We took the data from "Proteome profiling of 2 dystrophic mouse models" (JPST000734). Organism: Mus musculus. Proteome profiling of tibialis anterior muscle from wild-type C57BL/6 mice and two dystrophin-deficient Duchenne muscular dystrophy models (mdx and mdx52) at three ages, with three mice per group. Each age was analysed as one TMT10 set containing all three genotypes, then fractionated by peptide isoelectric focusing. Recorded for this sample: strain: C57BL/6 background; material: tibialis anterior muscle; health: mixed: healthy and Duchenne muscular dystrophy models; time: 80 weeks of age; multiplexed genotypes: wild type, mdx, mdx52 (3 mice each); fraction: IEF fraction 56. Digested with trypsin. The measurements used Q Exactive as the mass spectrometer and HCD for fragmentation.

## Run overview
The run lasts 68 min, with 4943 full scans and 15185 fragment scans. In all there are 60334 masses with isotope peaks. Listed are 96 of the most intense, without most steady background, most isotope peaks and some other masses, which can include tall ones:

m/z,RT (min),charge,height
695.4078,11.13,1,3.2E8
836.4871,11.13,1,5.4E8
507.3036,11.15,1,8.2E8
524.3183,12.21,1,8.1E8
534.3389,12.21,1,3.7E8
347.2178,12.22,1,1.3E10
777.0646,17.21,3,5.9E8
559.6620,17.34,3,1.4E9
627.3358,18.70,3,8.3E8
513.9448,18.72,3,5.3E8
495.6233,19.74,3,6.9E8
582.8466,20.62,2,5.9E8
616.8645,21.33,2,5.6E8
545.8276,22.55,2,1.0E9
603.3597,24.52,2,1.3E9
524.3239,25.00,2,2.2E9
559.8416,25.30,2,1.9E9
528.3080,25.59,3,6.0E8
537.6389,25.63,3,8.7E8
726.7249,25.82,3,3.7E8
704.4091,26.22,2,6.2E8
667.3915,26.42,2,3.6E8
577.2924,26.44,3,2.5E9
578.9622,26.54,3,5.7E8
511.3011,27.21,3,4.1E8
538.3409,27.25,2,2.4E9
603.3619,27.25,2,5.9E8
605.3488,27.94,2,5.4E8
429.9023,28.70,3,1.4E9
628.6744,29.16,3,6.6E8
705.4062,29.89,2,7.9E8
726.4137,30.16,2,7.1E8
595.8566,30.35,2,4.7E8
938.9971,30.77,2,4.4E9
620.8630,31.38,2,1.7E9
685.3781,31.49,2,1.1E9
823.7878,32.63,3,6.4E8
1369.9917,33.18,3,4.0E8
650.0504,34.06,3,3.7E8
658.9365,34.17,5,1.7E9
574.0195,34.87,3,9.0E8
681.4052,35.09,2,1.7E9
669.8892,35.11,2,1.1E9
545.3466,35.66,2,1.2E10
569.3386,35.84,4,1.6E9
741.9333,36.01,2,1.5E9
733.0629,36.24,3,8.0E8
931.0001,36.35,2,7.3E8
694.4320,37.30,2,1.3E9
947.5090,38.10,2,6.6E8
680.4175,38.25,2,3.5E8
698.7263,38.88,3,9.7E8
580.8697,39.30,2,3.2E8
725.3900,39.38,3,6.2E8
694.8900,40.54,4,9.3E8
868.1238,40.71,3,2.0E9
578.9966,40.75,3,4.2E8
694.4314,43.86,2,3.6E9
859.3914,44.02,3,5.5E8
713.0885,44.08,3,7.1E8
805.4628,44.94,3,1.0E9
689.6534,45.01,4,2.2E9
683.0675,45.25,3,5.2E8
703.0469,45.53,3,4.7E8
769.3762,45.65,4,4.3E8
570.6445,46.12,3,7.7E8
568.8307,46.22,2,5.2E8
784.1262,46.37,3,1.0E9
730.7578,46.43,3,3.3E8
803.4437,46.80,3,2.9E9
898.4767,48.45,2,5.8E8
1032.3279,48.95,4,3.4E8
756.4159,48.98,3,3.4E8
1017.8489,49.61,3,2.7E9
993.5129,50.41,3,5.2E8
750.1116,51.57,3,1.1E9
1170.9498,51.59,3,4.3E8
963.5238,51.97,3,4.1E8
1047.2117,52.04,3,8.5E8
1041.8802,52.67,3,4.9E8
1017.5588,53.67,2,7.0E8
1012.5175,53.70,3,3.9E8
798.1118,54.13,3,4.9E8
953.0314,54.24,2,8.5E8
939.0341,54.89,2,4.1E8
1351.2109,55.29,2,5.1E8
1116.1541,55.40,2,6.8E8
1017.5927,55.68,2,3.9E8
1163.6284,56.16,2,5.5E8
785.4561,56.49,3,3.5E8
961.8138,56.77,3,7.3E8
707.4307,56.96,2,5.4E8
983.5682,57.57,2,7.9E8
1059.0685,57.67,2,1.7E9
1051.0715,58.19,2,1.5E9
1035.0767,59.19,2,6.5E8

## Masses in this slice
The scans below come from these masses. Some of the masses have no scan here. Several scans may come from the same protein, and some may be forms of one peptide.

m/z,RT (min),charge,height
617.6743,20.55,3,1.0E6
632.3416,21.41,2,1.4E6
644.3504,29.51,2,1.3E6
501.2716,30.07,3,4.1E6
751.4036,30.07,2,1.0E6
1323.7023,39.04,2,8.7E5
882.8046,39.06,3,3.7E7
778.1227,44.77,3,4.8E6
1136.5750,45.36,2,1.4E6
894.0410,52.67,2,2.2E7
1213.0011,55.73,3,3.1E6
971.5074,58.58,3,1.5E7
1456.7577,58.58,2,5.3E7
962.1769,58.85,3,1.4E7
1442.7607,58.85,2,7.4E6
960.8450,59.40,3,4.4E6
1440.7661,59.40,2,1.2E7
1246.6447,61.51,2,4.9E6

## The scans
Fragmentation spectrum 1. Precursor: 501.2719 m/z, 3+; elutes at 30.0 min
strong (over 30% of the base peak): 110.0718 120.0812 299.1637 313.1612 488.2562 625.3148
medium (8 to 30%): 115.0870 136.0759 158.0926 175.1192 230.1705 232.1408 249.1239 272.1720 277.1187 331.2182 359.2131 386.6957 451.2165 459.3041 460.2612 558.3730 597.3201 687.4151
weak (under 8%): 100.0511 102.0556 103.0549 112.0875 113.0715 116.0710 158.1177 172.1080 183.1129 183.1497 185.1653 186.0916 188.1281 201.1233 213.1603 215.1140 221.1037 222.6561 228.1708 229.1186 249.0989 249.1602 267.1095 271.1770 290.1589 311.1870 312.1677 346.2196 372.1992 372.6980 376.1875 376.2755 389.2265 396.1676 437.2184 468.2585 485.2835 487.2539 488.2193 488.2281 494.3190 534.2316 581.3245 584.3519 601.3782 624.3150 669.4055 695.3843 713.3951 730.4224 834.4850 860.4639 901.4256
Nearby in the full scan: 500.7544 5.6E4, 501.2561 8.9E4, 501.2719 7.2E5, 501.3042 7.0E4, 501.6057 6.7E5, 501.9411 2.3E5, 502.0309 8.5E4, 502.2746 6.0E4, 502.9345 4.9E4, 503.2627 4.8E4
Fragment ions: y1 +R (175.1192) | y2 +G (232.1408) | y3 +R[+0.9840] (389.2265) | y5 +VL (601.3782) | y6 +E (730.4224) | b1 +[+229.1629]-E (359.2131) | b2 +E (488.2562) | b3 +H (625.3148) | b3^2 (313.1612) | b4^2 +F (386.6957) | b5 +E (901.4256) | b5^2 (451.2165) | y1-NH3 (158.0926) | y2-NH3 (215.1140) | y3-NH3 (372.1992) | y4-NH3 (485.2835) | y5-NH3 (584.3519) | y6-NH3 (713.3951) | y7-NH3 (860.4639) | a1 (331.2182) | a2 (460.2612) | a3 (597.3201) | internal-VL-CO (185.1653) | internal-EV-CO (201.1233) | internal-VL (213.1603) | internal-EV (229.1186) | internal-EH-H2O (249.0989) | internal-FE-CO (249.1239) | internal-EH (267.1095) | internal-LR[+0.9840] (271.1770) | internal-FE (277.1187) | internal-FEV (376.1875) | imm. E (102.0556) | imm. H (110.0718) | imm. R-NH3 (112.0875) | imm. F (120.0812) | intact tag (230.1705)
Peptide matches:
  [+229.1629]-EEHFEVLR[+0.9840]GR: 90%

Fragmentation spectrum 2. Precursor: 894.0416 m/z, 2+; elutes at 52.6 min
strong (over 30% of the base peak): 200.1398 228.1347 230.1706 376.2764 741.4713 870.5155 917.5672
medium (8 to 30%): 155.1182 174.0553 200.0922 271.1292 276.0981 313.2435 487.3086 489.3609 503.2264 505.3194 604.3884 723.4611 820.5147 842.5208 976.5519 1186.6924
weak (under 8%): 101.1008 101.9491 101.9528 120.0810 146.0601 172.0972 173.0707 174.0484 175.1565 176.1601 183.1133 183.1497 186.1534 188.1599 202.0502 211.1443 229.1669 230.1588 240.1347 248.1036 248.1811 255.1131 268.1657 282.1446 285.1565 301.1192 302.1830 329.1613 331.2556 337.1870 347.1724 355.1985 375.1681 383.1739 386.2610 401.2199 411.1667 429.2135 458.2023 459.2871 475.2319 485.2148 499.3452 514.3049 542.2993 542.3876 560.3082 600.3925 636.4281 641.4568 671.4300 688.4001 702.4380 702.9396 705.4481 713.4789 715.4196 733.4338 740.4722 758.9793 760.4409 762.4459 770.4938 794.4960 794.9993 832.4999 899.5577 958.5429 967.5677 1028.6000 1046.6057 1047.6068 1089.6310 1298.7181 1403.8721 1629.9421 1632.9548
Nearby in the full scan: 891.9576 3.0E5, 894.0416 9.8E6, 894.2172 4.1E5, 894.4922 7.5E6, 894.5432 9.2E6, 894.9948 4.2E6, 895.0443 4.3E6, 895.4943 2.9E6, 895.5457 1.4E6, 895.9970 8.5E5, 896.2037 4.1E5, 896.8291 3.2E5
Fragment ions: y1 +K[+229.1629] (376.2764) | y2 +I (489.3609) | y3 +F (636.4281) | y4 +S (723.4611) | y5 +P (820.5147) | y6 +P (917.5672) | y6^2 (459.2871) | y7 +E (1046.6057) | b4 (741.4713) | b5 +E (870.5155) | b6 +P (967.5677) | b9 +PSF (1298.7181) | y4-H2O (705.4481) | y6-H2O (899.5577) | y7-H2O (1028.6000) | a4 (713.4789) | a5 (842.5208) | internal-PPS (282.1446) | internal-PPSF (429.2135) | internal-PPSFI (542.2993) | imm. F (120.0810) | intact tag (230.1706) | y7+i (1047.6068)
Peptide matches:
  [+229.1629]-VALK[+100.0160]EPPSFIK[+229.1629]: 90%

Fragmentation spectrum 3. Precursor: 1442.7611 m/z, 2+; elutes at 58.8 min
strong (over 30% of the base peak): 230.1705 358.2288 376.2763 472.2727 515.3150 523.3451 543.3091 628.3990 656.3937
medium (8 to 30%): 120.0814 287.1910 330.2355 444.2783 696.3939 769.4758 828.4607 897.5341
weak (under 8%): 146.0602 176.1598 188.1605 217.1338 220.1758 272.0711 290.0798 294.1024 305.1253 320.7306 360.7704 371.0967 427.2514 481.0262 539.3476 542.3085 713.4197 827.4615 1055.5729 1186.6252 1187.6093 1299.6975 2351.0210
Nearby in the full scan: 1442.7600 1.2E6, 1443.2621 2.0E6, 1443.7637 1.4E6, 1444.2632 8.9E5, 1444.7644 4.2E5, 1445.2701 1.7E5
Fragment ions: y1 +K[+229.1629] (376.2763) | y2 +F (523.3451) | y3 +W[+3.9949] (713.4197) | y4 +N (827.4615) | y6 +EV (1055.5729) | b1 +[+229.1629]-G (287.1910) | b2 +A (358.2288) | b3 +N (472.2727) | b4 +A (543.3091) | b5 +L (656.3937) | b6 +L (769.4758) | b7 +Q (897.5341) | b10 +C[+57.0215]EI (1299.6975) | y3-NH3 (696.3939) | a2 (330.2355) | a3 (444.2783) | a4 (515.3150) | a5 (628.3990) | internal-C[+57.0215]E-H2O (272.0711) | internal-C[+57.0215]E (290.0798) | internal-NW[+3.9949] (305.1253) | imm. F (120.0814) | intact tag (230.1705)
Peptide matches:
  [+229.1629]-GANALLQC[+57.0215]EIAGTGPFEVNW[+3.9949]FK[+229.1629]: 90%

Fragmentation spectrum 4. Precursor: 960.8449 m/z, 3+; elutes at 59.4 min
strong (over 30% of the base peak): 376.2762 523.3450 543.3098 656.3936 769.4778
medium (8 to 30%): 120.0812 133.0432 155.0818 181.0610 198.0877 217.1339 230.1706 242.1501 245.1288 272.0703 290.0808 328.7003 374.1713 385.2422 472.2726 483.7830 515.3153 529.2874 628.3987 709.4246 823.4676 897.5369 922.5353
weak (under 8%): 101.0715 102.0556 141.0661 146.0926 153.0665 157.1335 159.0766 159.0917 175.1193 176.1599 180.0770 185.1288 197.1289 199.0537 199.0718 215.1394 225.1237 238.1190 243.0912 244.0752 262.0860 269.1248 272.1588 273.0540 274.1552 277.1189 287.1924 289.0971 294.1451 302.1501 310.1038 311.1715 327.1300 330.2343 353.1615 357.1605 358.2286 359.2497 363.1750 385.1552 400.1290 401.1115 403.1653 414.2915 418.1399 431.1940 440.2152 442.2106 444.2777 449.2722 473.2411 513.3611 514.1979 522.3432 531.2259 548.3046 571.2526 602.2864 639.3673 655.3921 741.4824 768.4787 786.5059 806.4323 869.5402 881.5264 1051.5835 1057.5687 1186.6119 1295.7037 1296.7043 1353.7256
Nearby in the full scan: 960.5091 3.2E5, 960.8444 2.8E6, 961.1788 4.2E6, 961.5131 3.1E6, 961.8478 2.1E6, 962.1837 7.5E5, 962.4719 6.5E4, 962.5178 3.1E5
Against scan 3, the neutral mass is about 3.99 Da lighter. Recurring here: that scan's b2, b3, b4, b5, b6, b7, y1 and y2. Shifted by that mass: scan 3's y3 to 709.4246, y4 to 823.4676, y6 to 1051.5835.
Fragment ions: y1 +K[+229.1629] (376.2762) | y2 +F (523.3450) | y3 +W (709.4246) | y4 +N (823.4676) | y5 +V (922.5353) | y6 +E (1051.5835) | y8 +PF (1295.7037) | b1 +[+229.1629]-G (287.1924) | b2 +A (358.2286) | b3 +N (472.2726) | b4 +A (543.3098) | b5 +L (656.3936) | b6 +L (769.4778) | b7 +Q (897.5369) | b8 +C[+57.0215] (1057.5687) | b9 +E (1186.6119) | y1-NH3 (359.2497) | b5-NH3 (639.3673) | a2 (330.2343) | a3 (444.2777) | a4 (515.3153) | a5 (628.3987) | a6 (741.4824) | a7 (869.5402) | internal-GT-H2O (141.0661) | internal-GP (155.0818) | internal-AL-CO (157.1335) | internal-GT (159.0766) | internal-AL (185.1288) | internal-PF-CO (217.1339) | internal-LQ (242.1501) | internal-PF (245.1288) | internal-C[+57.0215]E-CO (262.0860) | internal-C[+57.0215]E-H2O (272.0703) | internal-FE (277.1189) | internal-QC[+57.0215] (289.0971) | internal-C[+57.0215]E (290.0808) | internal-GPF (302.1501) | internal-PFE (374.1713) | internal-C[+57.0215]EI-H2O (385.1552) | internal-QC[+57.0215]E-H2O (400.1290) | internal-C[+57.0215]EI (403.1653) | internal-QC[+57.0215]E (418.1399) | internal-GPFE (431.1940) | internal-PFEV (473.2411) | internal-LQC[+57.0215]E (531.2259) | imm. Q (101.0715) | imm. E (102.0556) | imm. F (120.0812) | imm. C(cam) (133.0432) | imm. W (159.0917) | intact tag (230.1706) | y8+i (1296.7043)
Peptide matches:
  [+229.1629]-GANALLQC[+57.0215]EIAGTGPFEVNWFK[+229.1629]: 99%

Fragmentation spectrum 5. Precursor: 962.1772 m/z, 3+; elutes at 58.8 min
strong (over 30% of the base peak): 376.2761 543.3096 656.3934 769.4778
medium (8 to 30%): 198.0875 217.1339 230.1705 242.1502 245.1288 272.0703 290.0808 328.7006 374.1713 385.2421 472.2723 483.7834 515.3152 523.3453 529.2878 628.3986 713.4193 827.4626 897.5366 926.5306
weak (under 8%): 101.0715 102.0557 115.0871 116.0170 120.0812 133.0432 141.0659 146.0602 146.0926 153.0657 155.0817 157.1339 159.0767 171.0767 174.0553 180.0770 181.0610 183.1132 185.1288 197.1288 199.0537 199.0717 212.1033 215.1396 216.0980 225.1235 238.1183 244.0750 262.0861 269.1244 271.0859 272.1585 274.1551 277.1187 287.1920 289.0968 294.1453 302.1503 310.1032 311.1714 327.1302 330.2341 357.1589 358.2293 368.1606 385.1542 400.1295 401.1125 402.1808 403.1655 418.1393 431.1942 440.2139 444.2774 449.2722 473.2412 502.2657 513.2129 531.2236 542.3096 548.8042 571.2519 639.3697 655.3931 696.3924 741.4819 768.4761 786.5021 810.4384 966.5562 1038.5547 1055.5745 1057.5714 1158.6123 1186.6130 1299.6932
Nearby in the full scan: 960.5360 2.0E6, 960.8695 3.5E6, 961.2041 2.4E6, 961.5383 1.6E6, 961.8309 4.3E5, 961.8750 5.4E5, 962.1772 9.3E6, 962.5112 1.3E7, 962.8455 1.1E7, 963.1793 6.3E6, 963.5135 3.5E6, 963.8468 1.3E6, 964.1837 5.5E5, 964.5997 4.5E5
The same neutral mass as scan 3, in a different charge state and at about the same time. Shared peaks include that scan's b6, b7, b10, y1, y2, y3, y4 and y6.
Fragment ions: y1 +K[+229.1629] (376.2761) | y2 +F (523.3453) | y3 +W[+3.9949] (713.4193) | y4 +N (827.4626) | y5 +V (926.5306) | y6 +E (1055.5745) | b1 +[+229.1629]-G (287.1920) | b2 +A (358.2293) | b3 +N (472.2723) | b4 +A (543.3096) | b5 +L (656.3934) | b6 +L (769.4778) | b7 +Q (897.5366) | b8 +C[+57.0215] (1057.5714) | b9 +E (1186.6130) | b10 +I (1299.6932) | y3-NH3 (696.3924) | y4-NH3 (810.4384) | y6-NH3 (1038.5547) | b5-NH3 (639.3697) | a2 (330.2341) | a3 (444.2774) | a4 (515.3152) | a5 (628.3986) | a6 (741.4819) | a9 (1158.6123) | internal-GT-H2O (141.0659) | internal-GP (155.0817) | internal-AL-CO (157.1339) | internal-GT (159.0767) | internal-AL (185.1288) | internal-GTG-H2O (198.0875) | internal-GTG (216.0980) | internal-PF-CO (217.1339) | internal-LQ (242.1502) | internal-PF (245.1288) | internal-C[+57.0215]E-CO (262.0861) | internal-C[+57.0215]E-H2O (272.0703) | internal-FE (277.1187) | internal-QC[+57.0215] (289.0968) | internal-C[+57.0215]E (290.0808) | internal-GPF (302.1503) | internal-PFE (374.1713) | internal-C[+57.0215]EI-H2O (385.1542) | internal-QC[+57.0215]E-H2O (400.1295) | internal-LQC[+57.0215] (402.1808) | internal-C[+57.0215]EI (403.1655) | internal-QC[+57.0215]E (418.1393) | internal-GPFE (431.1942) | internal-PFEV (473.2412) | internal-LQC[+57.0215]E (531.2236) | imm. Q (101.0715) | imm. E (102.0557) | imm. F (120.0812) | imm. C(cam) (133.0432) | intact tag (230.1705)
Peptide matches:
  [+229.1629]-GANALLQC[+57.0215]EIAGTGPFEVNW[+3.9949]FK[+229.1629]: 90%

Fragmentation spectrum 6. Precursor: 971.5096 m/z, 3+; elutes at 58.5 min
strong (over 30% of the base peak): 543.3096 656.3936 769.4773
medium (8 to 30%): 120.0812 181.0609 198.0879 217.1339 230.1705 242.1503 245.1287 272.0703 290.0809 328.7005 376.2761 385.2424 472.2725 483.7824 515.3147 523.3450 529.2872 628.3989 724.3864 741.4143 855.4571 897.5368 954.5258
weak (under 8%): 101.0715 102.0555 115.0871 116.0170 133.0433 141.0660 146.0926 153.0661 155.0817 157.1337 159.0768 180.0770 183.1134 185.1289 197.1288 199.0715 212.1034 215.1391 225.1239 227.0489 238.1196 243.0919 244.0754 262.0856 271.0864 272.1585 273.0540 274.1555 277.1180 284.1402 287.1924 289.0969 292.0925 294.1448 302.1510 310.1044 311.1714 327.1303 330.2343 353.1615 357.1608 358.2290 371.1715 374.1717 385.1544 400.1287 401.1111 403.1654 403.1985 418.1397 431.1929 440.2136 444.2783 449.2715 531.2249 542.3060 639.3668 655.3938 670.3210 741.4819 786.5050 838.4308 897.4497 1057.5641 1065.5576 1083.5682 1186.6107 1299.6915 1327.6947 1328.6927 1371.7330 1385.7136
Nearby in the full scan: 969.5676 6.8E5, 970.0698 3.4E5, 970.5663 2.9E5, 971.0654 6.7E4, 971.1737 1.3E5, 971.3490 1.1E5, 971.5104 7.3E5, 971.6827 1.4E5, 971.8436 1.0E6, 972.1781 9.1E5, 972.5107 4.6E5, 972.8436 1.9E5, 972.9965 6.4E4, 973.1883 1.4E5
Compared with scan 4, the neutral mass is about 31.99 Da heavier. Shared peaks include that scan's b4, b5, b6, b7, b8, b9, y1 and y2. Moved by the same mass: scan 4's y3 to 741.4143, y4 to 855.4571, y5 to 954.5258, y6 to 1083.5682, y8 to 1327.6947.
Fragment ions: y1 +K[+229.1629] (376.2761) | y2 +F (523.3450) | y3 +W[+31.9898] (741.4143) | y4 +N (855.4571) | y5 +V (954.5258) | y6 +E (1083.5682) | y8 +PF (1327.6947) | b1 +[+229.1629]-G (287.1924) | b2 +A (358.2290) | b3 +N (472.2725) | b4 +A (543.3096) | b5 +L (656.3936) | b6 +L (769.4773) | b7 +Q (897.5368) | b8 +C[+57.0215] (1057.5641) | b9 +E (1186.6107) | b10 +I (1299.6915) | y3-NH3 (724.3864) | y4-NH3 (838.4308) | y6-H2O (1065.5576) | b5-NH3 (639.3668) | a2 (330.2343) | a3 (444.2783) | a4 (515.3147) | a5 (628.3989) | a6 (741.4819) | internal-GT-H2O (141.0660) | internal-GP (155.0817) | internal-AL-CO (157.1337) | internal-GT (159.0768) | internal-AL (185.1289) | internal-PF-CO (217.1339) | internal-LQ (242.1503) | internal-PF (245.1287) | internal-C[+57.0215]E-CO (262.0856) | internal-C[+57.0215]E-H2O (272.0703) | internal-FE (277.1180) | internal-QC[+57.0215] (289.0969) | internal-C[+57.0215]E (290.0809) | internal-GPF (302.1510) | internal-PFE (374.1717) | internal-C[+57.0215]EI-H2O (385.1544) | internal-QC[+57.0215]E-H2O (400.1287) | internal-C[+57.0215]EI (403.1654) | internal-TGPF (403.1985) | internal-QC[+57.0215]E (418.1397) | internal-GPFE (431.1929) | internal-LQC[+57.0215]E (531.2249) | imm. Q (101.0715) | imm. E (102.0555) | imm. F (120.0812) | imm. C(cam) (133.0433) | intact tag (230.1705) | y8+i (1328.6927)
Peptide matches:
  [+229.1629]-GANALLQC[+57.0215]EIAGTGPFEVNW[+31.9898]FK[+229.1629]: 90%

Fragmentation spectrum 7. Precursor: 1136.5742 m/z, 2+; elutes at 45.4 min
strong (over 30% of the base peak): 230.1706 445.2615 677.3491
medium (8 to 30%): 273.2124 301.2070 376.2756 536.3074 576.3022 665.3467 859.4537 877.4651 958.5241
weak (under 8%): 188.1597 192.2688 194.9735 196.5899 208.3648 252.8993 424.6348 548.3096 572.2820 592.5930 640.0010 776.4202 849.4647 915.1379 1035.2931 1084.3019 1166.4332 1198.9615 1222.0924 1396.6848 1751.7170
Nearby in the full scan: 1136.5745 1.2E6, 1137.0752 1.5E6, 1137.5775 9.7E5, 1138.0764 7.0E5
Fragment ions: y1 +K[+229.1629] (376.2756) | y2 +C[+57.0215] (536.3074) | y3 +E (665.3467) | y5 +AL (849.4647) | b1 +[+229.1629]-A (301.2070) | b3 +GS (445.2615) | b4 +M (576.3022) | b5 +T (677.3491) | b6 +V (776.4202) | b7 +T (877.4651) | b7-H2O (859.4537) | b8-H2O (958.5241) | a1 (273.2124) | a4 (548.3096) | intact tag (230.1706)
Peptide matches:
  [+229.1629]-AGSMTVTVGETC[+57.0215]ALEC[+57.0215]K[+229.1629]: 99%

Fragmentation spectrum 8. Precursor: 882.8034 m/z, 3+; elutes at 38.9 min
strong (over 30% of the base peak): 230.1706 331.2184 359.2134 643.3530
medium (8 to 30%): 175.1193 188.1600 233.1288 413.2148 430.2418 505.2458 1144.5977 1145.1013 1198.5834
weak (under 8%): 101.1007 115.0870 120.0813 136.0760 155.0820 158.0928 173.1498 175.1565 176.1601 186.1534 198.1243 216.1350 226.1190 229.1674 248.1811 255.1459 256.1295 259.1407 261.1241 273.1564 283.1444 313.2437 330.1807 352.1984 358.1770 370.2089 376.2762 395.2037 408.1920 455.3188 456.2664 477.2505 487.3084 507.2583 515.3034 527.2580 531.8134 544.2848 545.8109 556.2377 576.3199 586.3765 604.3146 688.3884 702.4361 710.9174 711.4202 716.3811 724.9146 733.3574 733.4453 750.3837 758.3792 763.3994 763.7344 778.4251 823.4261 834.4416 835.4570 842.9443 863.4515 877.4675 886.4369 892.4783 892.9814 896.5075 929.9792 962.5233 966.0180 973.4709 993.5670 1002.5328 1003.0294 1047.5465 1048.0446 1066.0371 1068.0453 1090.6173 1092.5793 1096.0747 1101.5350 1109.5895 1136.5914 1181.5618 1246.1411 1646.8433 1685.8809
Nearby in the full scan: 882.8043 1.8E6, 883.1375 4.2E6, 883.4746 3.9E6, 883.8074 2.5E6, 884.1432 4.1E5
Fragment ions: y1 +R (175.1193) | y4 +PGT (430.2418) | y5 +N (544.2848) | y6 +V (643.3530) | y7 +D (758.3792) | y8 +Q (886.4369) | y9 +S (973.4709) | y10 +Q (1101.5350) | y11 +P (1198.5834) | y12^2 +K[+229.1629] (778.4251) | y13^2 +E (842.9443) | y14^2 +V (892.4783) | y15^2 +F (966.0180) | y16^2 +Y (1047.5465) | y17^2 +P (1096.0747) | y18^2 +P (1144.5977) | y18^3 (763.3994) | b1 +[+229.1629]-E (359.2134) | b2 +P (456.2664) | b4 +PY (716.3811) | b5 +F (863.4515) | b6 +V (962.5233) | b8^2 +EK[+229.1629] (724.9146) | b13^2 (1002.5328) | y1-NH3 (158.0928) | y2-NH3 (259.1407) | y4-NH3 (413.2148) | y5-NH3 (527.2580) | y11-NH3 (1181.5618) | a1 (331.2184) | a4 (688.3884) | a5 (835.4570) | internal-PG (155.0820) | internal-PQ-CO (198.1243) | internal-PQ (226.1190) | internal-PY-CO (233.1288) | internal-PGT (256.1295) | internal-PY (261.1241) | internal-PPY (358.1770) | internal-PYF (408.1920) | internal-K[+229.1629]P (455.3188) | internal-EK[+229.1629] (487.3084) | internal-PPYF (505.2458) | internal-PYFV (507.2583) | internal-PQSQD (556.2377) | internal-VEK[+229.1629] (586.3765) | internal-PPYFV (604.3146) | internal-PPYFVE (733.3574) | internal-FVEK[+229.1629] (733.4453) | internal-PYFVEK[+229.1629] (993.5670) | imm. F (120.0813) | imm. Y (136.0760) | intact tag (230.1706) | y18^3+i (763.7344) | y14^2+i (892.9814) | b13^2+i (1003.0294) | y16^2+i (1048.0446) | y18^2+i (1145.1013)
Peptide matches:
  [+229.1629]-EPPYFVEK[+229.1629]PQSQDVNPGTR: 99%

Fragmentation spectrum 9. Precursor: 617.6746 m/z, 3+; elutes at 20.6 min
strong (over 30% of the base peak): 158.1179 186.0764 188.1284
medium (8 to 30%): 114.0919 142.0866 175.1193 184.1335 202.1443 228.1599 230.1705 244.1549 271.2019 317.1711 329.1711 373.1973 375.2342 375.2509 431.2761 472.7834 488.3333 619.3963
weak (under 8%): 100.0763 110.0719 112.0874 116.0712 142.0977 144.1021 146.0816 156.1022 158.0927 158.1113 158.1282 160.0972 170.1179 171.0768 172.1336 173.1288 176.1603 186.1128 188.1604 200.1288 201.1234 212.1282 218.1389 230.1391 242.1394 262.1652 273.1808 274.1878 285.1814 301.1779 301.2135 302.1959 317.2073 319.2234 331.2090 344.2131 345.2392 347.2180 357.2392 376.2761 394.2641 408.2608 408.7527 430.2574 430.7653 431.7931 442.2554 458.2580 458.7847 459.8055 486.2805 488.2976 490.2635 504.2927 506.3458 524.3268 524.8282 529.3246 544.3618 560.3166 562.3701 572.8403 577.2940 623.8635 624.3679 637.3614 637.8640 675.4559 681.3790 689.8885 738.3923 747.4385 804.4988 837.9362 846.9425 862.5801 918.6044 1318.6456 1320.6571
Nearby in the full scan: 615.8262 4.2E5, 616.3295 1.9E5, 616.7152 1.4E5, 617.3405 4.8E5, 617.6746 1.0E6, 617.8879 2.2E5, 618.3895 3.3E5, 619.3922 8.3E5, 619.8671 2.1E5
Fragment ions: y1 +R (175.1193) | y2 +V (274.1878) | y3 +T (375.2342) | y4 +N[+0.9840] (490.2635) | y5 +S (577.2940) | b1 +[+229.1629]-N (344.2131) | b2 +N (458.2580) | b3^2 +K[+229.1629] (408.2608) | b4^2 +E (472.7834) | b5^2 +L (529.3246) | b6^2 +S (572.8403) | b7^2 +E (637.3614) | b9^2 +SN[+0.9840] (738.3923) | y1-NH3 (158.0927) | a2 (430.2574) | imm. R-NH3 (112.0874) | intact tag (230.1705) | b7^2+i (637.8640)
Peptide matches:
  [+229.1629]-NNK[+229.1629]ELSESN[+0.9840]TVR isolated at M+1: 85%

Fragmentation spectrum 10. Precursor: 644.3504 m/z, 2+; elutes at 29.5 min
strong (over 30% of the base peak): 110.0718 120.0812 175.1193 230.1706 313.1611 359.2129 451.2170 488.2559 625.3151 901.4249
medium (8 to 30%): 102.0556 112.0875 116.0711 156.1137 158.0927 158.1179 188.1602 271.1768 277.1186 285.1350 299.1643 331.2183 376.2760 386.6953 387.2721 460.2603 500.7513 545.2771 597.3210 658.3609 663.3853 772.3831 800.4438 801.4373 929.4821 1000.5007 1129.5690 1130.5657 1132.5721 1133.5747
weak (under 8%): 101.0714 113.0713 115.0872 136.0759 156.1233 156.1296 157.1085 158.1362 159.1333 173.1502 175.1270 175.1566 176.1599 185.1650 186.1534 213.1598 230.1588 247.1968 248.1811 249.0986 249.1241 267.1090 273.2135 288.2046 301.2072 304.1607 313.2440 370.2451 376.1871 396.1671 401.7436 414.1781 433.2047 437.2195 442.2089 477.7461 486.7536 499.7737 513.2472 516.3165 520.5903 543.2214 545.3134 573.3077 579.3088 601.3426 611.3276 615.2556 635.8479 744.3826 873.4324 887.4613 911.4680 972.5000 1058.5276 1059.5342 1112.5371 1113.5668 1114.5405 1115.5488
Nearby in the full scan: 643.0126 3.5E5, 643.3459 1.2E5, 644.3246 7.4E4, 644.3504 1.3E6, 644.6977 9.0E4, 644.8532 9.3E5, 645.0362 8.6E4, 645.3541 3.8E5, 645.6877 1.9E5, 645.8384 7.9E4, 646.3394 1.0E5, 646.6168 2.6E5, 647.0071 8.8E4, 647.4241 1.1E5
Compared with scan 1, the neutral mass is about 214.11 Da lighter. Recurring here: that scan's b1, b2, b3, b4^2, b5, b5^2 and y1. Moved by the same mass: scan 1's y5 to 387.2721 (y3 here), y6 to 516.3165 (y4 here).
Fragment ions: y1 +R (175.1193) | y2 +L (288.2046) | y3 +V (387.2721) | y4 +E (516.3165) | y5 +F (663.3853) | y6 +H (800.4438) | y7 +E (929.4821) | b1 +[+229.1629]-E (359.2129) | b2 +E (488.2559) | b3 +H (625.3151) | b4 +F (772.3831) | b4^2 (386.6953) | b5 +E (901.4249) | b5^2 (451.2170) | b6 +V (1000.5007) | b6^2 (500.7513) | y1-H2O (157.1085) | y1-NH3 (158.0927) | y2-NH3 (271.1768) | y3-NH3 (370.2451) | y7-H2O (911.4680) | b5-H2O^2 (442.2089) | a1 (331.2183) | a2 (460.2603) | a3 (597.3210) | a5 (873.4324) | a6 (972.5000) | internal-VL-CO (185.1650) | internal-VL (213.1598) | internal-EH-H2O (249.0986) | internal-FE-CO (249.1241) | internal-EH (267.1090) | internal-FE (277.1186) | internal-HF (285.1350) | internal-FEV (376.1871) | internal-EHF-H2O (396.1671) | internal-EHF (414.1781) | internal-HFEV (513.2472) | internal-EHFE (543.2214) | imm. E (102.0556) | imm. H (110.0718) | imm. R-NH3 (112.0875) | imm. F (120.0812) | intact tag (230.1706)
Peptide matches:
  [+229.1629]-EEHFEVLR: 99%

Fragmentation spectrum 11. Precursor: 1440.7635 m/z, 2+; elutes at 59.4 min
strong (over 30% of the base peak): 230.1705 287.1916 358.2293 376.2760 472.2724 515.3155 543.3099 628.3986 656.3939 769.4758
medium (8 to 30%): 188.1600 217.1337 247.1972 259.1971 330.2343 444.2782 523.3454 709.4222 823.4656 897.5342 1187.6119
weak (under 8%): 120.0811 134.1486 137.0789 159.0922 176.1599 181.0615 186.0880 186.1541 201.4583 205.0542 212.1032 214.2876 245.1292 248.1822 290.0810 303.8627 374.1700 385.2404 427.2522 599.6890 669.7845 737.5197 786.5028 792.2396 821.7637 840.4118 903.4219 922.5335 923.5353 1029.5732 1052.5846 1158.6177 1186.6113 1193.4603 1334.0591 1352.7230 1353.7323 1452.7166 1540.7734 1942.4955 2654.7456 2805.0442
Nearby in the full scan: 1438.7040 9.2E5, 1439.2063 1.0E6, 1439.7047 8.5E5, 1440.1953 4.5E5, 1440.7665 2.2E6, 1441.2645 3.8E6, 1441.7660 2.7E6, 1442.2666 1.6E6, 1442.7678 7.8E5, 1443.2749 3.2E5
Same neutral mass as scan 4, at another charge and at about the same time. Shared peaks include that scan's b6, b7, b9, y1, y2, y3, y4 and y5.
Fragment ions: y1 +K[+229.1629] (376.2760) | y2 +F (523.3454) | y3 +W (709.4222) | y4 +N (823.4656) | y5 +V (922.5335) | y9 (1352.7230) | b1 +[+229.1629]-G (287.1916) | b2 +A (358.2293) | b3 +N (472.2724) | b4 +A (543.3099) | b5 +L (656.3939) | b6 +L (769.4758) | b7 +Q (897.5342) | b9 +C[+57.0215]E (1186.6113) | a1 (259.1971) | a2 (330.2343) | a3 (444.2782) | a4 (515.3155) | a5 (628.3986) | a9 (1158.6177) | internal-AN (186.0880) | internal-PF-CO (217.1337) | internal-PF (245.1292) | internal-C[+57.0215]E (290.0810) | internal-PFE (374.1700) | imm. F (120.0811) | imm. W (159.0922) | intact tag (230.1705) | y5+i (923.5353) | y9+i (1353.7323)
Peptide matches:
  [+229.1629]-GANALLQC[+57.0215]EIAGTGPFEVNWFK[+229.1629]: 99%

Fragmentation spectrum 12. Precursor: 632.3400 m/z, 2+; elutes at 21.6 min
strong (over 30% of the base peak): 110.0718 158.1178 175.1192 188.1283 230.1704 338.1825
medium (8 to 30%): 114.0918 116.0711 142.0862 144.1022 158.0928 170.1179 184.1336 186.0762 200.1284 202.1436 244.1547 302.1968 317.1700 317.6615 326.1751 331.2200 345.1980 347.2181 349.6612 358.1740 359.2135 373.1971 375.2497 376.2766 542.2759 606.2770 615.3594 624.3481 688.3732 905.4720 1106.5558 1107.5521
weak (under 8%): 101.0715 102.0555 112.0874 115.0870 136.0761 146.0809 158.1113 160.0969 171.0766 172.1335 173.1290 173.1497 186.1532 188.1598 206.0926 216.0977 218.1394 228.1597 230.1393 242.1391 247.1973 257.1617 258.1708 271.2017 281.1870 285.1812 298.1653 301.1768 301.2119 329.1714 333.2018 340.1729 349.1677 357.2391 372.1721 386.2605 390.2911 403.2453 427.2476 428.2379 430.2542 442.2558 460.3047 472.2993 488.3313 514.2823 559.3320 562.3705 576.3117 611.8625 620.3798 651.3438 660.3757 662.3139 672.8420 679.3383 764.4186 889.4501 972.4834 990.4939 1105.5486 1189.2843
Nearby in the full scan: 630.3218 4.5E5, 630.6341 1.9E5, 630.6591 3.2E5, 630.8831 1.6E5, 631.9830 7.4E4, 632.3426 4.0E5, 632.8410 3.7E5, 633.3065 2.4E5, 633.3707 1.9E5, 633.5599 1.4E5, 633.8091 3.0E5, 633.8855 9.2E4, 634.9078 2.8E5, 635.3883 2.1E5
Fragment ions: y1 +R (175.1192) | y5 (576.3117) | y8 +LSE (905.4720) | b1 +[+229.1629]-E (359.2135) | b2 +L (472.2993) | b3 +S (559.3320) | b4 +E (688.3732) | b6 +SN (889.4501) | b7 +T (990.4939) | y1-NH3 (158.0928) | y2-NH3 (257.1617) | b7-H2O (972.4834) | a1 (331.2200) | a4 (660.3757) | imm. E (102.0555) | imm. R-NH3 (112.0874) | intact tag (230.1704)
Peptide matches:
  [+229.1629]-ELSESNTVR: 90%

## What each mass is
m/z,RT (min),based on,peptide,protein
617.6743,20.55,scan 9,[+229.1629]-NNK[+229.1629]ELSESN[+0.9840]TVR isolated at M+1,Ttn
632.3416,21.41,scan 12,[+229.1629]-ELSESNTVR,Ttn
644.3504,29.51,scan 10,[+229.1629]-EEHFEVLR,Ttn
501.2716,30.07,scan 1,[+229.1629]-EEHFEVLR[+0.9840]GR,Ttn
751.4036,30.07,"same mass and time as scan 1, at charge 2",[+229.1629]-EEHFEVLR[+0.9840]GR,Ttn
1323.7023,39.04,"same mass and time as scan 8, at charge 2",[+229.1629]-EPPYFVEK[+229.1629]PQSQDVNPGTR,Ttn
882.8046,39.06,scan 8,[+229.1629]-EPPYFVEK[+229.1629]PQSQDVNPGTR,Ttn
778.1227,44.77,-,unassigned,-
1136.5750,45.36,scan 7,[+229.1629]-AGSMTVTVGETC[+57.0215]ALEC[+57.0215]K[+229.1629],Ttn
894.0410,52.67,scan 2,[+229.1629]-VALK[+100.0160]EPPSFIK[+229.1629],Ttn
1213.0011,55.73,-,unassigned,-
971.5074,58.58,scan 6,[+229.1629]-GANALLQC[+57.0215]EIAGTGPFEVNW[+31.9898]FK[+229.1629],Ttn
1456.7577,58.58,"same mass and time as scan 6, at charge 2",[+229.1629]-GANALLQC[+57.0215]EIAGTGPFEVNW[+31.9898]FK[+229.1629],Ttn
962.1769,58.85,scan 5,[+229.1629]-GANALLQC[+57.0215]EIAGTGPFEVNW[+3.9949]FK[+229.1629],Ttn
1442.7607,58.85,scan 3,[+229.1629]-GANALLQC[+57.0215]EIAGTGPFEVNW[+3.9949]FK[+229.1629],Ttn
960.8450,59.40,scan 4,[+229.1629]-GANALLQC[+57.0215]EIAGTGPFEVNWFK[+229.1629],Ttn
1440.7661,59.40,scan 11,[+229.1629]-GANALLQC[+57.0215]EIAGTGPFEVNWFK[+229.1629],Ttn
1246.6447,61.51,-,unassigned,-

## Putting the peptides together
- Scans 1, 2, 3, 4, 5, 6, 7, 8, 9, 10, 11 and 12: 8 peptides of Titin (Ttn, A2ASS6). These scans cover residues 916-925, 4662-4673, 4733-4754, 5654-5672, 5930-5940 and 6598-6614 of its 35213 residues.